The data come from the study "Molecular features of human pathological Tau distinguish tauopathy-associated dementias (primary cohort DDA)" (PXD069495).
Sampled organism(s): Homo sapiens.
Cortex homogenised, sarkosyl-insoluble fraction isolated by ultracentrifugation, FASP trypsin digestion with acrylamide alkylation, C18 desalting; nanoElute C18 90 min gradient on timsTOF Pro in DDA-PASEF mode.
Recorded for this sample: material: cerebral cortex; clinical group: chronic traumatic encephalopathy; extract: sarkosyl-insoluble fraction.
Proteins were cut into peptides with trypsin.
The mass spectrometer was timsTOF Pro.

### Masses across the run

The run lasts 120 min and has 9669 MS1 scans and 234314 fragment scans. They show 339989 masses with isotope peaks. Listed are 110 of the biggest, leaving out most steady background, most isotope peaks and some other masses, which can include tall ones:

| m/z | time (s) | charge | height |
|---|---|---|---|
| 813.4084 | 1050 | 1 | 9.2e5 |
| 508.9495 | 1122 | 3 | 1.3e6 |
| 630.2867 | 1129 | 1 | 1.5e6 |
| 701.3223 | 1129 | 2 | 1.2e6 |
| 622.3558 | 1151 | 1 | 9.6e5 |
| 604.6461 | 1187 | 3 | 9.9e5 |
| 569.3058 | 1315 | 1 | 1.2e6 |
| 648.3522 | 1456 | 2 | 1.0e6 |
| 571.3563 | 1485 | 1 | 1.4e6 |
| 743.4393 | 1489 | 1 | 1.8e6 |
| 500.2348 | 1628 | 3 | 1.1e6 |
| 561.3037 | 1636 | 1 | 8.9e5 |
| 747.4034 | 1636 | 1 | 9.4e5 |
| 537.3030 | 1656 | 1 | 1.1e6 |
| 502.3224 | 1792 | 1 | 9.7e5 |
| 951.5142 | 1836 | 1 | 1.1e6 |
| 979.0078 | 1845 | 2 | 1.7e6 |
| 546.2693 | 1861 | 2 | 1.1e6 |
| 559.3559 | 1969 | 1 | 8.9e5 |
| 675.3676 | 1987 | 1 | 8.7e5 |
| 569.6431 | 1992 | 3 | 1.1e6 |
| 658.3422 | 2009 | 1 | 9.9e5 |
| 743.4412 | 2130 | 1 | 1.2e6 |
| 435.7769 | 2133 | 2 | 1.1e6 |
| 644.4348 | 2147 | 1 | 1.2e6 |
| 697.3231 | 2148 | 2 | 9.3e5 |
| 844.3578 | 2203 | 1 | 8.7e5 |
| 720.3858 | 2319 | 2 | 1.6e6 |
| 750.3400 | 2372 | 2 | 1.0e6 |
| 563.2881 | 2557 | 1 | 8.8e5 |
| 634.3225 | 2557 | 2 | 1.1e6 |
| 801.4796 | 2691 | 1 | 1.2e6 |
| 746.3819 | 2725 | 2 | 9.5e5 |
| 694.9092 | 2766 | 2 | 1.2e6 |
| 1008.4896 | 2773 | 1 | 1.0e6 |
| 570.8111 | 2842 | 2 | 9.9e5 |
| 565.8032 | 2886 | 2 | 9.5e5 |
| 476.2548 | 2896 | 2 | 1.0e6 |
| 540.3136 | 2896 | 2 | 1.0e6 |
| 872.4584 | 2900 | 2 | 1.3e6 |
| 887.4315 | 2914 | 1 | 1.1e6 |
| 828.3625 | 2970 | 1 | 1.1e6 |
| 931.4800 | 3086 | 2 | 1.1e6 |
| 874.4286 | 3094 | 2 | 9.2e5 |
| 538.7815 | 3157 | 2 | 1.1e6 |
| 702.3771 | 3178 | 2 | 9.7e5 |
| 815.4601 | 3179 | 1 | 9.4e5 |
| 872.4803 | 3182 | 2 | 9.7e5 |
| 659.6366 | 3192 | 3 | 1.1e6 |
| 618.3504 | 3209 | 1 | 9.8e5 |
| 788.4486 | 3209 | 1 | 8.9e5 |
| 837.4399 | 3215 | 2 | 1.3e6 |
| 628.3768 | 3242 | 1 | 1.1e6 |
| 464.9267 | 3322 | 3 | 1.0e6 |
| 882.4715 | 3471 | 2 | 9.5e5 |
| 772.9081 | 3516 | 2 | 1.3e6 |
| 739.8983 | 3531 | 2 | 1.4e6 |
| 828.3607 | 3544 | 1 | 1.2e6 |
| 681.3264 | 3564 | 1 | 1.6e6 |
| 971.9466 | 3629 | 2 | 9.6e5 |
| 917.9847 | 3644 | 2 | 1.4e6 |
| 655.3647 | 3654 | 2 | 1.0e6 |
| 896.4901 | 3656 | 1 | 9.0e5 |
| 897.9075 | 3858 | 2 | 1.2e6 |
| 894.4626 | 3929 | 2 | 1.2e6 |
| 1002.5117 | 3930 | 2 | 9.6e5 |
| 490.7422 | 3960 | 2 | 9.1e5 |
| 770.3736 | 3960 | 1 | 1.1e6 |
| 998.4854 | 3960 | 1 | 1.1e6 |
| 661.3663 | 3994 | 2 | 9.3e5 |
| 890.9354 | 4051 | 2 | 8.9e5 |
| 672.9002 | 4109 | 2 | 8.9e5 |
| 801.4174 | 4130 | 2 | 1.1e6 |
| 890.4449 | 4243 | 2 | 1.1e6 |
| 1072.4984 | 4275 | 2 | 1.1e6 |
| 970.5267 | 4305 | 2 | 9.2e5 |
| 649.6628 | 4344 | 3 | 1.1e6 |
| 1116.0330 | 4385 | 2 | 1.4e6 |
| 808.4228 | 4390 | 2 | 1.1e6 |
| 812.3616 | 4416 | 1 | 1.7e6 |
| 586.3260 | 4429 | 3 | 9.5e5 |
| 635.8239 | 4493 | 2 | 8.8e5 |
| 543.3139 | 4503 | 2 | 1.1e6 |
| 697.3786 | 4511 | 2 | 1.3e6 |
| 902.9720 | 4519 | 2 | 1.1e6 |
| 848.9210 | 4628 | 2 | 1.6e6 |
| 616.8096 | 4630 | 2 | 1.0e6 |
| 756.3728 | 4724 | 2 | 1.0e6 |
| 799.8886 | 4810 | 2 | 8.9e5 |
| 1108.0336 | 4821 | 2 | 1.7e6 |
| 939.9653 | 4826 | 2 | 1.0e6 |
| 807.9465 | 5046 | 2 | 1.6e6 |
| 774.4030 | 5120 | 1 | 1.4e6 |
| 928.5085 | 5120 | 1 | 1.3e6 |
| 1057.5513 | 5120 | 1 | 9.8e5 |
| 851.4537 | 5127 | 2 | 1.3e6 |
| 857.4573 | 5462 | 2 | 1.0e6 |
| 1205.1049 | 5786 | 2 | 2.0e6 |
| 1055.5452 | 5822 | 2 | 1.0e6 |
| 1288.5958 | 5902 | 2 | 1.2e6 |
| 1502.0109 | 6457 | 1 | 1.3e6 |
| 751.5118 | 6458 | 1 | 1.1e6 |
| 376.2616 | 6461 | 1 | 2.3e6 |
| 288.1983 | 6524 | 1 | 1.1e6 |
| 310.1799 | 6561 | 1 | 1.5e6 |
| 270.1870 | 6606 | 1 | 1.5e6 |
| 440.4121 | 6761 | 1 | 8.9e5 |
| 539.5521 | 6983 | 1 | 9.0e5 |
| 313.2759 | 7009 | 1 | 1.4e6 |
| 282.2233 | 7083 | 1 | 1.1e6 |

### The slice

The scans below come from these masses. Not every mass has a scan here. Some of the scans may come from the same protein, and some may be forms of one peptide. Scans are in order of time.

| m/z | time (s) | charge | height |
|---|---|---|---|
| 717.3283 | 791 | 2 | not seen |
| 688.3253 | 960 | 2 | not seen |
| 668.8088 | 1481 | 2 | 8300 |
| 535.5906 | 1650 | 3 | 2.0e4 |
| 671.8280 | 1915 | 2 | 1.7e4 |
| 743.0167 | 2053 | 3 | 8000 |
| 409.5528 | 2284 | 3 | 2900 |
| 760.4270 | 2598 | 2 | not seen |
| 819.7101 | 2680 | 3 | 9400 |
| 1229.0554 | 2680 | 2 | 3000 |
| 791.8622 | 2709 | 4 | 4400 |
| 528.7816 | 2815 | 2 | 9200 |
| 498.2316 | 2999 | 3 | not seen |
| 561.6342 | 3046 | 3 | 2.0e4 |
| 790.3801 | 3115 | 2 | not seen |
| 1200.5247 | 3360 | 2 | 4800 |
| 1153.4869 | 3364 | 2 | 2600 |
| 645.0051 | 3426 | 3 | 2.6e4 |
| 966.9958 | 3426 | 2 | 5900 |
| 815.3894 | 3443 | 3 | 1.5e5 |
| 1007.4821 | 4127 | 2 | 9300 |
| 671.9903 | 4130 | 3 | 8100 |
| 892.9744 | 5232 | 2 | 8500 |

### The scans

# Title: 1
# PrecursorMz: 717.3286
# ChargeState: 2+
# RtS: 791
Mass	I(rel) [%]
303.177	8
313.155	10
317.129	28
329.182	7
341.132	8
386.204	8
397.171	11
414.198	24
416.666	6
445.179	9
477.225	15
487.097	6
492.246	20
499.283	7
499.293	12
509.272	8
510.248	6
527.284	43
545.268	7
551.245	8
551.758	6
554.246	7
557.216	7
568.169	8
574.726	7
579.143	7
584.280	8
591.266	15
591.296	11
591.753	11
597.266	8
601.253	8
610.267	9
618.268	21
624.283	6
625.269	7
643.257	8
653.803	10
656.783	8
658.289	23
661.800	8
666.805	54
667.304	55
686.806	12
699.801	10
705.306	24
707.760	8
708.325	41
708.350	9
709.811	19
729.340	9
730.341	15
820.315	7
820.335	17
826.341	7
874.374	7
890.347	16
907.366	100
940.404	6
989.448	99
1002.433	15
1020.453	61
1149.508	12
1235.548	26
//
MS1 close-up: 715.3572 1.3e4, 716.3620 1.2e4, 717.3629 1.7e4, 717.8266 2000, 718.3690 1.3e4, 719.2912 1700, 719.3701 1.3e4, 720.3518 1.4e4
Marked peaks:
y2 +RQ	303.177
y3 +C[Propionamide]	477.225
y4 +N	591.266
y5 +N	705.306
y6 +D	820.335
y7 +S	907.366
y8 +L	1020.453
y10 +SQ	1235.548
y10++	618.268
y11++ +P	666.805
b4	414.198
b5 +L	527.284
b7 +SD	729.340
y7-NH3	890.347
y7-H2O++	445.179
y8-H2O	1002.433
y11-NH3++	658.289
b4-NH3	397.171
b5-H2O	509.272
b5-NH3	510.248
b9-NH3	940.404
a4	386.204
p-H2O++	708.325
int SQL	329.182
y11++ iso1	667.304
Interpretation: TPSQLSDNNC[Propionamide]RQ 99%
Protein: Vacuolar protein sorting-associated protein 26B (VPS26B, Q4G0F5)

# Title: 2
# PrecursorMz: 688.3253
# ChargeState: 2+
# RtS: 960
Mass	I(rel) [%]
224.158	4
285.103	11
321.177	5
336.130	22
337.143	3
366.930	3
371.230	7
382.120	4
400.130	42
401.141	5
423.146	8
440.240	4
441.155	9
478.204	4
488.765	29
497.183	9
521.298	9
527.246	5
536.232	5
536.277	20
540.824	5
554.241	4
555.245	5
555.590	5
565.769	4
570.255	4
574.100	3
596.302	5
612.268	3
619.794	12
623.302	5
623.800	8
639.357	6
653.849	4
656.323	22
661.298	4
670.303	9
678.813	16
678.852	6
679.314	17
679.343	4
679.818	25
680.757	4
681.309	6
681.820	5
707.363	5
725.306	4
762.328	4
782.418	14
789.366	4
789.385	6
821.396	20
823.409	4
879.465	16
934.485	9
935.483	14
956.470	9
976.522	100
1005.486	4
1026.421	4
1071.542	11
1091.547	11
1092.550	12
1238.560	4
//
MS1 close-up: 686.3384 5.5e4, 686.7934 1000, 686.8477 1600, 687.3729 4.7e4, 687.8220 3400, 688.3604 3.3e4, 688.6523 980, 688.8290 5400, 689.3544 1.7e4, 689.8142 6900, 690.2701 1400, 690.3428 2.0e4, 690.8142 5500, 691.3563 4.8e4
Marked peaks:
y7	782.418
y8 +P	879.465
y8++	440.240
y9 +P	976.522
y9++	488.765
y10 +D	1091.547
y11++ +M[Oxidation]	619.794
b2 +HM[Oxidation]	285.103
b3 +D	400.130
b4 +P	497.183
b7 +PPA	762.328
b3-CH4SO	336.130
b3-H2O	382.120
b6-H2O++	337.143
p-CH4SO++	656.323
p-H2O++	679.314
p-NH3++	679.818
y10 iso1	1092.550
Interpretation: HM[Oxidation]DPPPAPVQDR 99%
Protein: Microtubule-associated protein 1B (MAP1B, P46821)
Looks chimeric with: EC[Propionamide]HLNADTVSSK [z=2] - y3 321.177, b3 441.155, y5 521.298, b4 554.241, y7 707.363, y8 821.396, y9 934.485, y10 1071.542

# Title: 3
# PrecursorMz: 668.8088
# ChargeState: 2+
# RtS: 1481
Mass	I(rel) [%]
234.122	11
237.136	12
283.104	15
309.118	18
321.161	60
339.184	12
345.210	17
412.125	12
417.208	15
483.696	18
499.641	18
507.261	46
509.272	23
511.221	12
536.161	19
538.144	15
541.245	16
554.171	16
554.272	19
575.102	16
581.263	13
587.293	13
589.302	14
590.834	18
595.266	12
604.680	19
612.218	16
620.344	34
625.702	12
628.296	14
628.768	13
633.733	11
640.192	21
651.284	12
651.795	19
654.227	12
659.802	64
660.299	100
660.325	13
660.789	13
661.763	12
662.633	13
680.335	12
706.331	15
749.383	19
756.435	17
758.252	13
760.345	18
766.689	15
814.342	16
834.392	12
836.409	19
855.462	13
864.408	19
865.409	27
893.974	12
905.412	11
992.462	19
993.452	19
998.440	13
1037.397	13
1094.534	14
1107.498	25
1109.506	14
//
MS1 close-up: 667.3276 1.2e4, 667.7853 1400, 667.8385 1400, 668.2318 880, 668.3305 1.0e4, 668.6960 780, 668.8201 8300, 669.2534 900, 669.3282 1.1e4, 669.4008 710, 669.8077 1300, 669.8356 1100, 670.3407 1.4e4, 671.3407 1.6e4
Marked peaks:
y2 +C[Propionamide]K	321.161
y4 +SV	507.261
y5 +L	620.344
y6 +E	749.383
y7 +D	864.408
y8 +E	993.452
y9 +N	1107.498
b9-H2O	998.440
p-H2O++	659.802
p-NH3++	660.299
Interpretation: QTNEDELSVC[Propionamide]K 99%
Protein: Rho guanine nucleotide exchange factor 6 (ARHGEF6, Q15052)

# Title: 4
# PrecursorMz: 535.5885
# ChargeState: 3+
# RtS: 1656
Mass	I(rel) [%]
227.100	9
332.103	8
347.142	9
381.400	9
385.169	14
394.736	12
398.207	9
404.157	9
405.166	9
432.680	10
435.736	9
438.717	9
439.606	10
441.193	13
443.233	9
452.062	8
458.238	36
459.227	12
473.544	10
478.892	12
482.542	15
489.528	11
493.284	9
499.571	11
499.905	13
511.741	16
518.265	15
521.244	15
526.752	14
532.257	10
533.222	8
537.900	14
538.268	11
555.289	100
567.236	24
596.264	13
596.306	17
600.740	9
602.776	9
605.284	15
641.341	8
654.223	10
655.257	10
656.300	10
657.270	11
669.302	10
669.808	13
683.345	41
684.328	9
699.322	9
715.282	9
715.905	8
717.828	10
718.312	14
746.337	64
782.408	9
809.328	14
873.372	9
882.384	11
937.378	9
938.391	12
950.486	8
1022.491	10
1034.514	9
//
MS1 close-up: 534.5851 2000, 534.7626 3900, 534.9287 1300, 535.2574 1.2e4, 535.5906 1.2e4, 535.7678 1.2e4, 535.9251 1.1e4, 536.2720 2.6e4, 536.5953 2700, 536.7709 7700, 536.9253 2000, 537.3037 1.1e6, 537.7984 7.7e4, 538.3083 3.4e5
Marked peaks:
y4	458.238
y5 +P	555.289
y6 +Q	683.345
y7 +V	782.408
y9 +HD	1034.514
y11++ +EC[Propionamide]	669.302
y12++ +P	717.828
y13++ +G	746.337
y5-NH3	538.268
y10-NH3++	596.264
y11++ iso1	669.808
Interpretation: IGPEC[Propionamide]HDVQPPEGR 99%
Protein: Pleckstrin homology domain-containing family B member 1 (PLEKHB1, Q9UF11)

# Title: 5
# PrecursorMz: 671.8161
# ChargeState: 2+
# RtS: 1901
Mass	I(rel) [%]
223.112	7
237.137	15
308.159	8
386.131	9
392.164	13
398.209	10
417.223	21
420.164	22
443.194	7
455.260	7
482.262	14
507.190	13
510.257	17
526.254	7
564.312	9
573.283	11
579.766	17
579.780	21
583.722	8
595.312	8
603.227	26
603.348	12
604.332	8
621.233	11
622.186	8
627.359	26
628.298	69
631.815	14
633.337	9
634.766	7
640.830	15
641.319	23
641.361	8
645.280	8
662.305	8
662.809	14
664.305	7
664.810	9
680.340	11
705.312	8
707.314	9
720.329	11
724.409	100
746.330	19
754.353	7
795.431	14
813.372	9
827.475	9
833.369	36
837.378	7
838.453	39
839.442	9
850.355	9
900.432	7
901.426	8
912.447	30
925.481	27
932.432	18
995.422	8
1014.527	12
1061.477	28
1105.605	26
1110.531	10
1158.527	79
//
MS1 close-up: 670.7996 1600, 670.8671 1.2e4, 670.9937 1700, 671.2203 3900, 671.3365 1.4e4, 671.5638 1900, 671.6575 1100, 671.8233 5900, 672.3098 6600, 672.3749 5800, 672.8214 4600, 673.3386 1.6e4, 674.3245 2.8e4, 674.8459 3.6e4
Marked peaks:
y4	526.254
y6 +GY	746.330
y7 +S	833.369
y8 +V	932.432
y9 +E	1061.477
y10 +P	1158.527
y10++	579.766
y11++ +P	628.298
b5	510.257
a5	482.262
p-H2O++	662.809
Interpretation: SPPEVSGYSYEK 99%
Protein: Microtubule-associated protein 1B (MAP1B, P46821)

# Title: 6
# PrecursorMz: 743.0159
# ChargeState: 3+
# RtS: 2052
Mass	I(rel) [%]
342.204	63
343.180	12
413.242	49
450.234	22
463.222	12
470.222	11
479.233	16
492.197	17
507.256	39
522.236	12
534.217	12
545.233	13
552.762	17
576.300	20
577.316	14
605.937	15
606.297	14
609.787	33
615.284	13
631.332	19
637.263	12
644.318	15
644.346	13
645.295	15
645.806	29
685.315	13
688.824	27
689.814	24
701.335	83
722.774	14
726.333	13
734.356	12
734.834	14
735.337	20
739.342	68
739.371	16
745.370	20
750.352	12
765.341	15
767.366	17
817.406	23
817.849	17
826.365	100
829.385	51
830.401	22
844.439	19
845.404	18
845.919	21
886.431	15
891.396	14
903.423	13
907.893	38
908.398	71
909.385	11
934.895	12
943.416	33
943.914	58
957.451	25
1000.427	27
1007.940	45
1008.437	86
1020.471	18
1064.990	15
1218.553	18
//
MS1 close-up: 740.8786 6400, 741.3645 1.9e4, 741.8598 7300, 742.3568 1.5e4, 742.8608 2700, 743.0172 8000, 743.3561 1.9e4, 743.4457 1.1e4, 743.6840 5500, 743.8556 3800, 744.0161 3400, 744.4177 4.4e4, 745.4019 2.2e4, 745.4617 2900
Marked peaks:
y4	450.234
y5 +G	507.256
y6 +H	644.318
y7 +G	701.335
y8 +Q	829.385
y9 +Q	957.451
y9++	479.233
y10++ +F	552.762
y11 +N	1218.553
y11++	609.787
y12++ +A	645.295
y13++ +S	688.824
y14++ +T	739.342
y15++ +C[Propionamide]	826.365
y16++ +Y	907.893
y17++ +A	943.416
y18++ +E	1007.940
b3 +VIE	342.204
b4 +A	413.242
b5 +Y	576.300
b6 +C[Propionamide]	750.352
y9-H2O++	470.222
y15-NH3++	817.849
y17-NH3++	934.895
y16++ iso1	908.398
y17++ iso1	943.914
y18++ iso1	1008.437
Interpretation: VIEAYC[Propionamide]TSANFQQGHGSSTR 99%
Protein: Rho guanine nucleotide exchange factor 6 (ARHGEF6, Q15052)

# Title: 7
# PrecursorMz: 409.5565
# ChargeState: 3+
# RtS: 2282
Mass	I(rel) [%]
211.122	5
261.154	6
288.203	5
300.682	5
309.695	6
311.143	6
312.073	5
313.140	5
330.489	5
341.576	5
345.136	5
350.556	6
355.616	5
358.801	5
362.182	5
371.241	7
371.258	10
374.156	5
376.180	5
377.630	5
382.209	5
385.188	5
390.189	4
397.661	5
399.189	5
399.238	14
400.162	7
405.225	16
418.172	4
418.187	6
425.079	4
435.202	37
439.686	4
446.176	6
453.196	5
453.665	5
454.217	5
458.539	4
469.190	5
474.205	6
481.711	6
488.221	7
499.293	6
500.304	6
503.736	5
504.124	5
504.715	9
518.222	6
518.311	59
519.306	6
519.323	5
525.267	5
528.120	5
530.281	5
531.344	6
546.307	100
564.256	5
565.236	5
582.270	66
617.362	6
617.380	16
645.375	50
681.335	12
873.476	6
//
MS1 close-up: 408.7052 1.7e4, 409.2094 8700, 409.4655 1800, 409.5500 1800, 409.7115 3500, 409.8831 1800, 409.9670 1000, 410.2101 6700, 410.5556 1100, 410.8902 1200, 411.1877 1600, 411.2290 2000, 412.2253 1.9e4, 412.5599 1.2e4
Marked peaks:
y2 +NK	261.154
y3 +C[Propionamide]	435.202
y4 +F	582.270
y5 +V	681.335
b3 +LRE	399.238
b4 +F	546.307
b5 +V	645.375
y3-NH3	418.172
y4-H2O	564.256
y4-NH3	565.236
b3-NH3	382.209
a3	371.241
a4	518.311
a5	617.380
Interpretation: LREFVFC[Propionamide]NK 90%
Protein: Large ribosomal subunit protein bL35m (MRPL35, Q9NZE8)

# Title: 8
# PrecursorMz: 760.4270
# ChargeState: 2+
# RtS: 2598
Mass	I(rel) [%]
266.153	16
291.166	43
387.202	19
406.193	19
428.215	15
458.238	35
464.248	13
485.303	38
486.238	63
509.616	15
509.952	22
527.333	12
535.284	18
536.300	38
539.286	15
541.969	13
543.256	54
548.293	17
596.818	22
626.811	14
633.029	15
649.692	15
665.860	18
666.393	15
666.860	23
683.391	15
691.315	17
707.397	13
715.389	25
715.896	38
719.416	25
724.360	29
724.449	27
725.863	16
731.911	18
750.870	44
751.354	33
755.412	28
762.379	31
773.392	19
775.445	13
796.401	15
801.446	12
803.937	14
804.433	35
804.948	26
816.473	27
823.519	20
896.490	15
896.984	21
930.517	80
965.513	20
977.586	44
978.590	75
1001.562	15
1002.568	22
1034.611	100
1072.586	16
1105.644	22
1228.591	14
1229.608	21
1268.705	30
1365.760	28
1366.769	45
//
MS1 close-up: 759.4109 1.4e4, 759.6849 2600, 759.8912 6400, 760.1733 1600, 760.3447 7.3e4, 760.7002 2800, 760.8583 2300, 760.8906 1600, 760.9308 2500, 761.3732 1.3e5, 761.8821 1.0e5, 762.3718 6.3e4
Marked peaks:
y6	724.449
y7 +V	823.519
y9 +PG	977.586
y10 +G	1034.611
y11 +A	1105.644
y12 +Y	1268.705
y13 +P	1365.760
y13++	683.391
y14++ +P	731.911
b5	486.238
b6 +G	543.256
b9 +PGV	796.401
a5	458.238
y13 iso1	1366.769
Interpretation: GPPYAGPGVTHVIVR 99%
Protein: Pleckstrin homology domain-containing family B member 1 (PLEKHB1, Q9UF11)

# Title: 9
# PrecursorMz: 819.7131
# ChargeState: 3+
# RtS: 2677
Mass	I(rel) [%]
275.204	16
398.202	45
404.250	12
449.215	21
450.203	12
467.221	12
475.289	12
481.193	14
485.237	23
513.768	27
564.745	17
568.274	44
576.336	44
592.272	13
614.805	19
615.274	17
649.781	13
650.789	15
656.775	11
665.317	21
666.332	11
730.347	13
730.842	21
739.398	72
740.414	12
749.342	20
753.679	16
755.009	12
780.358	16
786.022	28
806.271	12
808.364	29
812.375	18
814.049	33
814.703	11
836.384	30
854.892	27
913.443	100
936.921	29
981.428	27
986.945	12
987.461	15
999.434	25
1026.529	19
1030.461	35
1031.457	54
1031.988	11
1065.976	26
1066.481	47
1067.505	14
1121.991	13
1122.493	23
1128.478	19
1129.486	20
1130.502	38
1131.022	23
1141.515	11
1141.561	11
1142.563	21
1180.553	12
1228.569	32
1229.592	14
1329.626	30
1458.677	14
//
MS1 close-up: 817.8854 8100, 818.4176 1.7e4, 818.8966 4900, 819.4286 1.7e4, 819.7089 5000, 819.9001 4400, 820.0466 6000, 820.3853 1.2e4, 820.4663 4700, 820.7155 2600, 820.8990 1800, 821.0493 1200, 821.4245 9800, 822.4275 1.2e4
Marked peaks:
y2 +KK	275.204
y3 +E	404.250
y4 +A	475.289
y5 +T	576.336
y6 +Y	739.398
y7 +C[Propionamide]	913.443
y8 +L	1026.529
y8++	513.768
y9 +D	1141.561
y10 +S	1228.569
y10++	614.805
y11 +T	1329.626
y11++	665.317
y12 +E	1458.677
y14++ +SY	854.892
y16++ +TY	986.945
y17++ +S	1030.461
y18++ +A	1065.976
y19+++ +Q	753.679
y20+++ +P	786.022
b4	398.202
b5 +S	485.237
b7 +TY	749.342
b8 +S	836.384
b9 +Y	999.434
b10 +E	1128.478
b5-H2O	467.221
b6-H2O	568.274
b9-H2O	981.428
p-NH3+++	814.049
int SYET	481.193
y18++ iso1	1066.481
b10 iso1	1129.486
Interpretation: TPQASTYSYETSDLC[Propionamide]YTAEKK 95%
Protein: Microtubule-associated protein 1B (MAP1B, P46821)

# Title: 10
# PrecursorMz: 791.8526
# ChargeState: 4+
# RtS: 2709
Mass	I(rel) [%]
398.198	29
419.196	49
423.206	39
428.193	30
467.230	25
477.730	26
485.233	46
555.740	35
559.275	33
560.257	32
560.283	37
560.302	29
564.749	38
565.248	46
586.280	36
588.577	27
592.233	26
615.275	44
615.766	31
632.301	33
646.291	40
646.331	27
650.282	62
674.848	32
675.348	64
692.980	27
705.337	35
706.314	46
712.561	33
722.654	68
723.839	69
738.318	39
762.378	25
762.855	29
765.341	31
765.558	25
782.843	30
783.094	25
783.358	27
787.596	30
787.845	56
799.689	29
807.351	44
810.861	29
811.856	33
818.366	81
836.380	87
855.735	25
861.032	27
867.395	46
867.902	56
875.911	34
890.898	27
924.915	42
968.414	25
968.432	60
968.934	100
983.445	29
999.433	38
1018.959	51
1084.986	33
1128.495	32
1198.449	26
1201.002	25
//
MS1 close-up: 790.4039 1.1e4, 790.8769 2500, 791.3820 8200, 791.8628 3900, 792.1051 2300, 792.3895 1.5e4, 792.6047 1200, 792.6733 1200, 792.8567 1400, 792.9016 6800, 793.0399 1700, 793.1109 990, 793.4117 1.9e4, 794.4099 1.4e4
Marked peaks:
y5	559.275
y12++	723.839
y13++ +C[Propionamide]	810.861
y14++ +L	867.395
y15++ +D	924.915
y16++ +S	968.432
y17++ +T	1018.959
y18+++ +E	722.654
b4	398.198
b5 +S	485.233
b6 +T	586.280
b8 +YS	836.380
b9 +Y	999.433
b10 +E	1128.495
b5-H2O	467.230
b8-H2O	818.366
p-NH3++++	787.596
p-NH3++++ iso1	787.845
y14++ iso1	867.902
y16++ iso1	968.934
Interpretation: TPQASTYSYETSDLC[Propionamide]Y[Phospho]TAEKKSPSEAR 40%; alternatively TPQASTYSYETSDLC[Propionamide]YTAEKKS[Phospho]PSEAR 35%; alternatively TPQASTYSYETSDLC[Propionamide]YT[Phospho]AEKKSPSEAR 10%
These differ only in where the modification sits.
Protein: Microtubule-associated protein 1B (MAP1B, P46821)

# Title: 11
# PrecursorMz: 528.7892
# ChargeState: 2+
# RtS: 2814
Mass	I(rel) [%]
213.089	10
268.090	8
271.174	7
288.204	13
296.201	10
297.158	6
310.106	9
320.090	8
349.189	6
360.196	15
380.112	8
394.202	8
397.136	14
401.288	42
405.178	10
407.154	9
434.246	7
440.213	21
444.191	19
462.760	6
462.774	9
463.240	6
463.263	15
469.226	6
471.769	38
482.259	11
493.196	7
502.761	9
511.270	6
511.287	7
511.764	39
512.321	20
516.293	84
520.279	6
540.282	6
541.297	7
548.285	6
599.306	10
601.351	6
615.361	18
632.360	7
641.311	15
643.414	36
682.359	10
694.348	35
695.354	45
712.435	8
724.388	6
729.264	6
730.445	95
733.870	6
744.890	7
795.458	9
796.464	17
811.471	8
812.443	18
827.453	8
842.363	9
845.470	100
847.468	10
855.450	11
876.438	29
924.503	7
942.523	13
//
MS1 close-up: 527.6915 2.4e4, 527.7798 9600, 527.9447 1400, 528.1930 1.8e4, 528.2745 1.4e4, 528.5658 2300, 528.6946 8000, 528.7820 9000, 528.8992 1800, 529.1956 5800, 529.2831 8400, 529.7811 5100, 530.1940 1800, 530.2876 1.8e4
Marked peaks:
y2 +IR	288.204
y3 +L	401.288
y5 +LE	643.414
y6 +S	730.445
y7 +D	845.470
y8 +P	942.523
y8++	471.769
y2-NH3	271.174
y4-H2O	512.321
y6-H2O	712.435
y7-H2O	827.453
y8-H2O	924.503
y8-H2O++	462.760
b3-NH3	310.106
b4-NH3	397.136
p-NH3++	520.279
Interpretation: NPDSLELIR 95%
Protein: Argininosuccinate lyase (ASL, P04424)

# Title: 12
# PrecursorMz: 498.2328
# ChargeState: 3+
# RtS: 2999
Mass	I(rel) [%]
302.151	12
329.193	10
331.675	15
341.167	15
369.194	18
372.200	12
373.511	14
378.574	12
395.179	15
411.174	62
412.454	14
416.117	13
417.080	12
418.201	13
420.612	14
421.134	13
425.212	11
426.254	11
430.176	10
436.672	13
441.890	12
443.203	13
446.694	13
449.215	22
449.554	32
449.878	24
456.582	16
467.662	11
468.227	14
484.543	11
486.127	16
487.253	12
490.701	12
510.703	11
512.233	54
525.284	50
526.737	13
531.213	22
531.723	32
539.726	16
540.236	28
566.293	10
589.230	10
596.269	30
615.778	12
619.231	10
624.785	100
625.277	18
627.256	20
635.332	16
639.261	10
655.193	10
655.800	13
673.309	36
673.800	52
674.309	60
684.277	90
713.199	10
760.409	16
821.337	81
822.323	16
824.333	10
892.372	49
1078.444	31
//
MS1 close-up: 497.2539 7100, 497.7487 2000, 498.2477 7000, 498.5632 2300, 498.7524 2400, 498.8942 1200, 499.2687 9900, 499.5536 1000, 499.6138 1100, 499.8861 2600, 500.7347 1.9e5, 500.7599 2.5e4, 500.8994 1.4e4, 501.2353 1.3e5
Marked peaks:
y3 +YC[Propionamide]R	512.233
y4 +D	627.256
y5 +G	684.277
y6 +H	821.337
y6++	411.174
y7 +A	892.372
y7++	446.694
y8 +W	1078.444
y8++	539.726
y9++ +I	596.269
y10++ +G	624.785
y11++ +P	673.309
b3 +FPG	302.151
y8-NH3++	531.213
y10-H2O++	615.778
int PGIWA	525.284
Interpretation: FPGIWAHGDYC[Propionamide]R 99%
Protein: Acetoacetyl-CoA synthetase (AACS, Q86V21)

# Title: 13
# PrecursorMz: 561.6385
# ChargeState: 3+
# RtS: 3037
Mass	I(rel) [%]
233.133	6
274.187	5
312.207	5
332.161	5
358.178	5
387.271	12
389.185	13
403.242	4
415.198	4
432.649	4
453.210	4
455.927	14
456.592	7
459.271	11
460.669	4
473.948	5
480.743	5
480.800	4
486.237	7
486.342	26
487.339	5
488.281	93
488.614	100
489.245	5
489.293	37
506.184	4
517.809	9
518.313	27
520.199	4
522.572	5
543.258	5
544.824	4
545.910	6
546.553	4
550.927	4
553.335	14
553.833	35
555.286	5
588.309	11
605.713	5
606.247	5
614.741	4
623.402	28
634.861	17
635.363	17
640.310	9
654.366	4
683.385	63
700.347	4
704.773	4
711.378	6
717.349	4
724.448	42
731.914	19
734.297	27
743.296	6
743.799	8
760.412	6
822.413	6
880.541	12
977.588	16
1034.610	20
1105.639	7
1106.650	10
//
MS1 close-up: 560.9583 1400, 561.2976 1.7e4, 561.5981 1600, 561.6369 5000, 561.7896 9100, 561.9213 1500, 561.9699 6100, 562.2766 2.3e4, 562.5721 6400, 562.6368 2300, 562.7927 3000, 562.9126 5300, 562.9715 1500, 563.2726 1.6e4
Compared with scan 8, the neutral mass is about 163.05 Da heavier. Shared peaks include scan 8's y6, y9, y10, y11, y13++ and y14++.
Marked peaks:
y2 +VR	274.187
y3 +I	387.271
y4 +V	486.342
y5 +H	623.402
y5++	312.207
y6 +T	724.448
y8 +GV	880.541
y9 +P	977.588
y9++	489.293
y10 +G	1034.610
y10++	517.809
y11 +A	1105.639
y11++	553.335
y12++ +Y	634.861
y13++ +P	683.385
y13+++	455.927
y14++ +P	731.914
y14+++	488.281
b4	415.198
int PYA	332.161
int PPY	358.178
int PYAG	389.185
int PPYAG	486.237
int PYAGPG	543.258
y14+++ iso1	488.614
y12++ iso1	635.363
Interpretation: YGPPYAGPGVTHVIVR 99%
Protein: Pleckstrin homology domain-containing family B member 1 (PLEKHB1, Q9UF11)

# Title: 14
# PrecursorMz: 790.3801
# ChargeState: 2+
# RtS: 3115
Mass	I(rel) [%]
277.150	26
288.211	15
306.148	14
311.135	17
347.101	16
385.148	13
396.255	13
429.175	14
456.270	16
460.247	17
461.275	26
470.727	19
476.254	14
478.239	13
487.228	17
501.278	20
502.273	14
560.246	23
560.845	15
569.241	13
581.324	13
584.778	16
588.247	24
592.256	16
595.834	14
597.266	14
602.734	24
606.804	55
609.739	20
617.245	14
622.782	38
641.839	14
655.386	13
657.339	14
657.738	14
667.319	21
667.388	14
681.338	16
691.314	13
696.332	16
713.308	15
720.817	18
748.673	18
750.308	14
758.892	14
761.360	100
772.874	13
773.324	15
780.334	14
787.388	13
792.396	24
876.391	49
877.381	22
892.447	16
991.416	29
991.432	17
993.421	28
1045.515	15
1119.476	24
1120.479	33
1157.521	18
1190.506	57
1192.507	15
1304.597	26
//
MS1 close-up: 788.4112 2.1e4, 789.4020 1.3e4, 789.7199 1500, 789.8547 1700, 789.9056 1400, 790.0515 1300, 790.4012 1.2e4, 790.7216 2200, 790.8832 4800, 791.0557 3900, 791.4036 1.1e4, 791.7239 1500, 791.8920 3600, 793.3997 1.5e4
Marked peaks:
y6	761.360
y7 +D	876.391
y8 +D	991.416
y9 +Q	1119.476
y9++	560.246
y10 +A	1190.506
b2 +LY	277.150
b4 +LA	461.275
int YLAQ	476.254
y9 iso1	1120.479
Interpretation: LYLAQDDPDSC[Propionamide]LR 99%
Protein: Tetratricopeptide repeat protein 21B (TTC21B, Q7Z4L5)

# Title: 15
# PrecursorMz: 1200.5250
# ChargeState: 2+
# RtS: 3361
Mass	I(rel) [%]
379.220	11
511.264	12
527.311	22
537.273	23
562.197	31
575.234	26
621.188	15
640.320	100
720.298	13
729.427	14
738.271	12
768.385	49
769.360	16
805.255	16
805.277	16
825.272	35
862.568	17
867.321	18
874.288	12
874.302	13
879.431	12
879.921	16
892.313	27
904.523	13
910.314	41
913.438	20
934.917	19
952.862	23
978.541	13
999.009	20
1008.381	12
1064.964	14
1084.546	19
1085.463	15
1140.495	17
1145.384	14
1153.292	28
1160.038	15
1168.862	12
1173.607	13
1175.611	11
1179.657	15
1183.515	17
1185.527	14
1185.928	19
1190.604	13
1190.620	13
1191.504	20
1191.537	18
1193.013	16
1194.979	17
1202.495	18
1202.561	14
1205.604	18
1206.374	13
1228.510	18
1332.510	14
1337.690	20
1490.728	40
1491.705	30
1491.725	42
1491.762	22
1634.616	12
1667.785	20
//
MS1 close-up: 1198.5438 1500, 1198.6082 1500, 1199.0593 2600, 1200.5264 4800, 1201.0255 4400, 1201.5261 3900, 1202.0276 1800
Marked peaks:
y11	1183.515
y14 +PPI	1490.728
b5	562.197
b9	910.314
b8-H2O	805.277
b9-H2O	892.313
p-H2O++	1191.504
y14 iso1	1491.725
Interpretation: TATC[Trioxidation]HSSSSPPIDAASAEPYGFR 35%
Protein: Microtubule-associated protein 1B (MAP1B, P46821), if the peptide is right

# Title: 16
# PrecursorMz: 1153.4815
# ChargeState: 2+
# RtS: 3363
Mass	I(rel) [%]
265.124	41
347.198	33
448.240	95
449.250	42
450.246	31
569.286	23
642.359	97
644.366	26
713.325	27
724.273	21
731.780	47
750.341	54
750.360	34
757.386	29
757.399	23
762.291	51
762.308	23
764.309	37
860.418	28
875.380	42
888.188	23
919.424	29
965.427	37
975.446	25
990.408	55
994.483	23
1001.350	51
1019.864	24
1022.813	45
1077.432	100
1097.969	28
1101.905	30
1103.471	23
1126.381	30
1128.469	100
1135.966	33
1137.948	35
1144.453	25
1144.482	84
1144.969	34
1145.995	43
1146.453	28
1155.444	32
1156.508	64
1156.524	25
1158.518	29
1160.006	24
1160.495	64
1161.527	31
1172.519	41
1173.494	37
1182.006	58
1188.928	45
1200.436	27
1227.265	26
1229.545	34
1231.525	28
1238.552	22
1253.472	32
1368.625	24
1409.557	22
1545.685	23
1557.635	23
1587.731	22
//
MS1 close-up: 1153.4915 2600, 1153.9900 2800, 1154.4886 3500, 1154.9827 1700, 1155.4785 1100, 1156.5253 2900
Marked peaks:
y3 +AEK	347.198
y4 +T	448.240
y6 +C[Trioxidation]Y	762.291
y7 +L	875.380
y8 +D	990.408
y9 +S	1077.432
y13	1557.635
b10	1128.469
b11 +T	1229.545
y10-H2O	1160.495
p-H2O++	1144.482
p-NH3++	1144.969
Interpretation: TPQASTYSYETSDLC[Trioxidation]YTAEK 40%
Protein: Microtubule-associated protein 1B (MAP1B, P46821), if the peptide is right

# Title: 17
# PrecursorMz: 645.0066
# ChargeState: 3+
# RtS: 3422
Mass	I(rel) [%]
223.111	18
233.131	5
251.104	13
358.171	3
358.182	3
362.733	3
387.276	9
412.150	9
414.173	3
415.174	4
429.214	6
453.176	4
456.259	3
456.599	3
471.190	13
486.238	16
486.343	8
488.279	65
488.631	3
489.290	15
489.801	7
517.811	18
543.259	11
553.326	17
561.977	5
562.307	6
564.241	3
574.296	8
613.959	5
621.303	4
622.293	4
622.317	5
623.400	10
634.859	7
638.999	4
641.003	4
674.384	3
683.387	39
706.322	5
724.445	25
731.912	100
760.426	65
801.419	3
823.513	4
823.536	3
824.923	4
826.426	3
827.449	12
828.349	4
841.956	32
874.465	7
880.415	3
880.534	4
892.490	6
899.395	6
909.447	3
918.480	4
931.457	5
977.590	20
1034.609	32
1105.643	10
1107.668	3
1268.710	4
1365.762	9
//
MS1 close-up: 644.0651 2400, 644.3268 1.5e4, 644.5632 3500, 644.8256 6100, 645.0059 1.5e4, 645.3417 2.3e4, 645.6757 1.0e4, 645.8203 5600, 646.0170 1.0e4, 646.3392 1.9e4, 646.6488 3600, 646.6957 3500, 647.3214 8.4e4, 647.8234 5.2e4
Against scan 13, this peptide measures about 250.10 Da heavier. Recurring here: scan 13's y9++, y10, y10++, y11, y11++, y12++, y13++ and y14++.
Marked peaks:
y3 +IVR	387.276
y4 +V	486.343
y5 +H	623.400
y6 +T	724.445
y6++	362.733
y7 +V	823.513
y8 +G	880.534
y9 +P	977.590
y9++	489.290
y10 +G	1034.609
y10++	517.811
y11 +A	1105.643
y11++	553.326
y12 +Y	1268.710
y12++	634.859
y13 +P	1365.762
y13++	683.387
y14++ +P	731.912
y15++ +G	760.426
y16++ +Y	841.956
b2 +SY	251.104
b3 +Y	414.173
b4 +G	471.190
b7 +PPY	828.349
b8 +A	899.395
y13-H2O++	674.384
b4-H2O	453.176
a2	223.111
p-H2O+++	638.999
int PPYA	429.214
int PPYAG	486.238
int PYAGPG	543.259
Interpretation: SYYGPPYAGPGVTHVIVR 99%
Protein: Pleckstrin homology domain-containing family B member 1 (PLEKHB1, Q9UF11)

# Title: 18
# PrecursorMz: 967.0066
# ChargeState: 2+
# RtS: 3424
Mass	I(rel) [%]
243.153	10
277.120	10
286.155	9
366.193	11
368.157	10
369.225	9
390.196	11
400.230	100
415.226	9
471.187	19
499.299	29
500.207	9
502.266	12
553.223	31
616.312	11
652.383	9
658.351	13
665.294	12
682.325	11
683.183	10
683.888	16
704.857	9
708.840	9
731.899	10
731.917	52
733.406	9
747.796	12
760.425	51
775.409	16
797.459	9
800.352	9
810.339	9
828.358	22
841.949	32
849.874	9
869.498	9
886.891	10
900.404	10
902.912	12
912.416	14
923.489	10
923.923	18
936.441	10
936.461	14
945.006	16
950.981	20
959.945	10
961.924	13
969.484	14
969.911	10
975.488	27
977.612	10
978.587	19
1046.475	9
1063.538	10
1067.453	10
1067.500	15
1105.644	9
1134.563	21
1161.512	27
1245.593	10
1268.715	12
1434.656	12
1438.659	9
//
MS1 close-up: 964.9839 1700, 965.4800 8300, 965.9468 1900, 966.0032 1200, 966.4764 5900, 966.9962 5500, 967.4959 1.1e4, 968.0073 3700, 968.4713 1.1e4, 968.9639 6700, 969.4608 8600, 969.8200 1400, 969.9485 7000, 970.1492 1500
The same neutral mass as scan 17, in a different charge state and at about the same time. Recurring here: scan 17's b4, b7, y11, y12, y14++, y15++ and y16++.
Marked peaks:
y11	1105.644
y12 +Y	1268.715
y14++ +PP	731.917
y15++ +G	760.425
y16++ +Y	841.949
y17++ +Y	923.489
b4	471.187
b6 +PP	665.294
b7 +Y	828.358
b7-H2O	810.339
Interpretation: SYYGPPYAGPGVTHVIVR 90%
Protein: Pleckstrin homology domain-containing family B member 1 (PLEKHB1, Q9UF11)

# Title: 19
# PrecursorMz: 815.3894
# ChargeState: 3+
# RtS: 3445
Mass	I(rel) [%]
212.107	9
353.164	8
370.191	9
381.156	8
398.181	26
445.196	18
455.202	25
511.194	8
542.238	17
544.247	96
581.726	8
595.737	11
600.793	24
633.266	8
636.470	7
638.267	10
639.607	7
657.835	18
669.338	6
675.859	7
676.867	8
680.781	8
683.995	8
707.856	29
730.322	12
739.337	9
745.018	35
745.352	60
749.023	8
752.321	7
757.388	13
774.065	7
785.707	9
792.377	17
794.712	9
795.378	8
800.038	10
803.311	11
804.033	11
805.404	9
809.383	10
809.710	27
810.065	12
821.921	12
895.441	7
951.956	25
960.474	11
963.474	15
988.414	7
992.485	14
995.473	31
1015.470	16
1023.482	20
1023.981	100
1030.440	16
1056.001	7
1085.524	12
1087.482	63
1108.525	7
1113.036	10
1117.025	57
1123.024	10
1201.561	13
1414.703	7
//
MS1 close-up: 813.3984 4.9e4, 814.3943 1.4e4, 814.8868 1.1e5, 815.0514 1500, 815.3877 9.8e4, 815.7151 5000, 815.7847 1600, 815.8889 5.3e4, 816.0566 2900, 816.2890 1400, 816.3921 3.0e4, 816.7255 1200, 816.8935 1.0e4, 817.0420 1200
Marked peaks:
y6	752.321
y7++ +H	445.196
y9 +PT	1087.482
y9++	544.247
y10++ +I	600.793
y12 +TL	1414.703
y12++	707.856
y13++ +V	757.388
b7	803.311
b9 +QV	1030.440
y9-CH4SO	1023.482
y12-CH4SO++	675.859
p-H2O+++	809.383
p-NH3+++	809.710
Interpretation: [Formyl]-AQWGSNMQVTLIPTHDSEVM[Oxidation]R 25%; alternatively AQWGS[Formyl]NMQVTLIPTHDSEVM[Oxidation]R 10%
These differ only in where the modification sits.
Protein: Microtubule-associated protein 1B (MAP1B, P46821), if the peptide is right

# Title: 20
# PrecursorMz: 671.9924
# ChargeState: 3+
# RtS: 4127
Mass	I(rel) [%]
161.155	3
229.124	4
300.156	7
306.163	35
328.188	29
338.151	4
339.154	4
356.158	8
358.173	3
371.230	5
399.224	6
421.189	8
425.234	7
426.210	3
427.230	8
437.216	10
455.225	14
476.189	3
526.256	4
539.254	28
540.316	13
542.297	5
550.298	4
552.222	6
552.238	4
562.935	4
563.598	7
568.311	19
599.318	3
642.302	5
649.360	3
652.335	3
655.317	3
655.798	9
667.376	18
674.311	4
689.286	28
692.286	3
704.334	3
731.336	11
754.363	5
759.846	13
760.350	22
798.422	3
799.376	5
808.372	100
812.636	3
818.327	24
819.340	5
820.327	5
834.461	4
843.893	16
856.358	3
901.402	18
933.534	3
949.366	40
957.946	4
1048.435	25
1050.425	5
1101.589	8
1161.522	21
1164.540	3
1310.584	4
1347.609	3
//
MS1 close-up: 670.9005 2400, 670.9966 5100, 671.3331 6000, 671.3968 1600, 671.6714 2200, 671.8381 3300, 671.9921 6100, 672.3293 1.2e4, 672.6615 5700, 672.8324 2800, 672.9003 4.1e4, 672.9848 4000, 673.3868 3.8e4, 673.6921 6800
Marked peaks:
y2 +MR	306.163
y3 +D	421.189
y4 +M	552.222
y5 +H	689.286
y6 +E	818.327
y7 +M	949.366
y8 +V	1048.435
y9 +L	1161.522
y11 +SV	1347.609
y11++	674.311
y13++ +GG	731.336
y14++ +G	759.846
y15++ +P	808.372
y16++ +A	843.893
y17++ +D	901.402
y18++ +L	957.946
b3 +VLD	328.188
b4 +A	399.224
b9	754.363
y15-H2O++	799.376
a4	371.230
int LDA	300.156
int PGGGS	356.158
int PGGGSV	455.225
y14++ iso1	760.350
Interpretation: VLDAPGGGSVLVMEHMDMR 99%
Protein: Ketosamine-3-kinase (FN3KRP, Q9HA64)

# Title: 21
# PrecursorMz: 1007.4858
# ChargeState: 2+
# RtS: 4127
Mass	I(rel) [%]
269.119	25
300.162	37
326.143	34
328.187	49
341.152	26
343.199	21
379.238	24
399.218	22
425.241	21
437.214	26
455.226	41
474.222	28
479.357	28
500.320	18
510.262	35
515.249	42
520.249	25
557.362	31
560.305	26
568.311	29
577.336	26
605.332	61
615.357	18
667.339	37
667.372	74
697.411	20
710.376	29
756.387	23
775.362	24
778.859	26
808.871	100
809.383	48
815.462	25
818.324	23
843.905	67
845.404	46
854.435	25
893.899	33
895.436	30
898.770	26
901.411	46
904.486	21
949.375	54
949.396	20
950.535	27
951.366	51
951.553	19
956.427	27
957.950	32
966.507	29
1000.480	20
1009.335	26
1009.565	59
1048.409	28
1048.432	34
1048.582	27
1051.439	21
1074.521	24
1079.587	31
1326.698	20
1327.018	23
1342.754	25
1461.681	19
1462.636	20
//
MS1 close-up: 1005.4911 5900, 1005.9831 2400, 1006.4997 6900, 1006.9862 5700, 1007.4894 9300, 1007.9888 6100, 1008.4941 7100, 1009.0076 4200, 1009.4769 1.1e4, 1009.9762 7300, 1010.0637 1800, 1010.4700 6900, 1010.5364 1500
The same neutral mass as scan 20, at another charge and at about the same time. Recurring here: that scan's b3, b4, y6, y7, y8, y16++, y17++ and y18++.
Marked peaks:
y6	818.324
y7 +M	949.375
y8 +V	1048.432
y13	1461.681
y16++ +APG	843.905
y17++ +D	901.411
y18++ +L	957.950
b3 +VLD	328.187
b4 +A	399.218
b8	667.339
b11 +SVL	966.507
int PGGGSV	455.226
Interpretation: VLDAPGGGSVLVMEHMDMR 99%
Protein: Ketosamine-3-kinase (FN3KRP, Q9HA64)

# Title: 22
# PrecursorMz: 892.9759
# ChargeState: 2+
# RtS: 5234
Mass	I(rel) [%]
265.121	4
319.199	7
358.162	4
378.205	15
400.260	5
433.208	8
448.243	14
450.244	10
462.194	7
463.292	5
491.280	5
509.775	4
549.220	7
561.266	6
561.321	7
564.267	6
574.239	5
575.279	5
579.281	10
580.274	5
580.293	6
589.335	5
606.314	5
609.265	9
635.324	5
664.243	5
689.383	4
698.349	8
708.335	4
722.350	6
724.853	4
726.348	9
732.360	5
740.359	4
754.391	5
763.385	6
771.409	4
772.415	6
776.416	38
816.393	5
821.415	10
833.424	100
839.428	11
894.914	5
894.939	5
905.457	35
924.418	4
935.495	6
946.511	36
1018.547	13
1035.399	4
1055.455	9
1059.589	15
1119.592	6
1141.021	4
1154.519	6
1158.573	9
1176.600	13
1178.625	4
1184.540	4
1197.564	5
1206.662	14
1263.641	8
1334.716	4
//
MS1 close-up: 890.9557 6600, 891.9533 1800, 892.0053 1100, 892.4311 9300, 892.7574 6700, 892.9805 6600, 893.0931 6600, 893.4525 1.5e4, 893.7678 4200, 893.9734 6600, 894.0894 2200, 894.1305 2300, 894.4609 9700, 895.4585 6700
Marked peaks:
y4	450.244
y6 +NA	635.324
y8 +PT	833.424
y9 +L	946.511
y10 +L	1059.589
y11 +F	1206.662
y12 +Q	1334.716
b5	579.281
b6 +F	726.348
b7 +L	839.428
y8-NH3	816.393
b4-H2O	433.208
b5-H2O	561.266
b6-H2O	708.335
b7-H2O	821.415
b8-NH3	935.495
a6	698.349
Interpretation: VSYTQFLLPTNAFGAR 90%
Protein: CDK5 and ABL1 enzyme substrate 1 (CABLES1, Q8TDN4)

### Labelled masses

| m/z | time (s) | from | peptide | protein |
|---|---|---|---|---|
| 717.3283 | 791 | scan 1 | TPSQLSDNNC[Propionamide]RQ | VPS26B |
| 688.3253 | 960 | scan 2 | HM[Oxidation]DPPPAPVQDR | MAP1B |
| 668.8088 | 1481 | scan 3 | QTNEDELSVC[Propionamide]K | ARHGEF6 |
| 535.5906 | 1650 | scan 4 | IGPEC[Propionamide]HDVQPPEGR | PLEKHB1 |
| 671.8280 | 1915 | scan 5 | SPPEVSGYSYEK | MAP1B |
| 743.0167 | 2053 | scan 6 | VIEAYC[Propionamide]TSANFQQGHGSSTR | ARHGEF6 |
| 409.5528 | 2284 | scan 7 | LREFVFC[Propionamide]NK | MRPL35 |
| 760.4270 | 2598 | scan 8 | GPPYAGPGVTHVIVR | PLEKHB1 |
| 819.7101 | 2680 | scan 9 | TPQASTYSYETSDLC[Propionamide]YTAEKK | MAP1B |
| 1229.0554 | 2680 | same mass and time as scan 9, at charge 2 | TPQASTYSYETSDLC[Propionamide]YTAEKK | MAP1B |
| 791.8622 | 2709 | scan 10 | TPQASTYSYETSDLC[Propionamide]Y[Phospho]TAEKKSPSEAR (site uncertain) | MAP1B |
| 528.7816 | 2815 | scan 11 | NPDSLELIR | ASL |
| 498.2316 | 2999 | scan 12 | FPGIWAHGDYC[Propionamide]R | AACS |
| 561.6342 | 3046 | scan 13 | YGPPYAGPGVTHVIVR | PLEKHB1 |
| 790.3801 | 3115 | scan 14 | LYLAQDDPDSC[Propionamide]LR | TTC21B |
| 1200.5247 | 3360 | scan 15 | TATC[Trioxidation]HSSSSPPIDAASAEPYGFR (only a guess) | MAP1B, if the peptide is right |
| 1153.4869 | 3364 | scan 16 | TPQASTYSYETSDLC[Trioxidation]YTAEK (only a guess) | MAP1B, if the peptide is right |
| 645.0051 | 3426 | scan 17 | SYYGPPYAGPGVTHVIVR | PLEKHB1 |
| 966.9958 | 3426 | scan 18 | SYYGPPYAGPGVTHVIVR | PLEKHB1 |
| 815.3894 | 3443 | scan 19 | [Formyl]-AQWGSNMQVTLIPTHDSEVM[Oxidation]R (only a guess) | MAP1B, if the peptide is right |
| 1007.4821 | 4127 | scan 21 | VLDAPGGGSVLVMEHMDMR | FN3KRP |
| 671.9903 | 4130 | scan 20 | VLDAPGGGSVLVMEHMDMR | FN3KRP |
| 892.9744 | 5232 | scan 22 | VSYTQFLLPTNAFGAR | CABLES1 |

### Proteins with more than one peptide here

- Scans 2, 5, 9 and 10: 4 peptides of Microtubule-associated protein 1B (MAP1B, P46821). These scans cover residues 1965-1976, 2051-2077 and 2197-2208 of its 2468 residues. Scans 15, 16 and 19 may belong here too.
- Scans 3 and 6: 2 peptides of Rho guanine nucleotide exchange factor 6 (ARHGEF6, Q15052). These scans cover residues 173-183 and 662-681 of its 776 residues.
- Scans 4, 8, 13, 17 and 18: 4 peptides of Pleckstrin homology domain-containing family B member 1 (PLEKHB1, Q9UF11). These scans cover residues 77-90 and 191-208 of its 243 residues.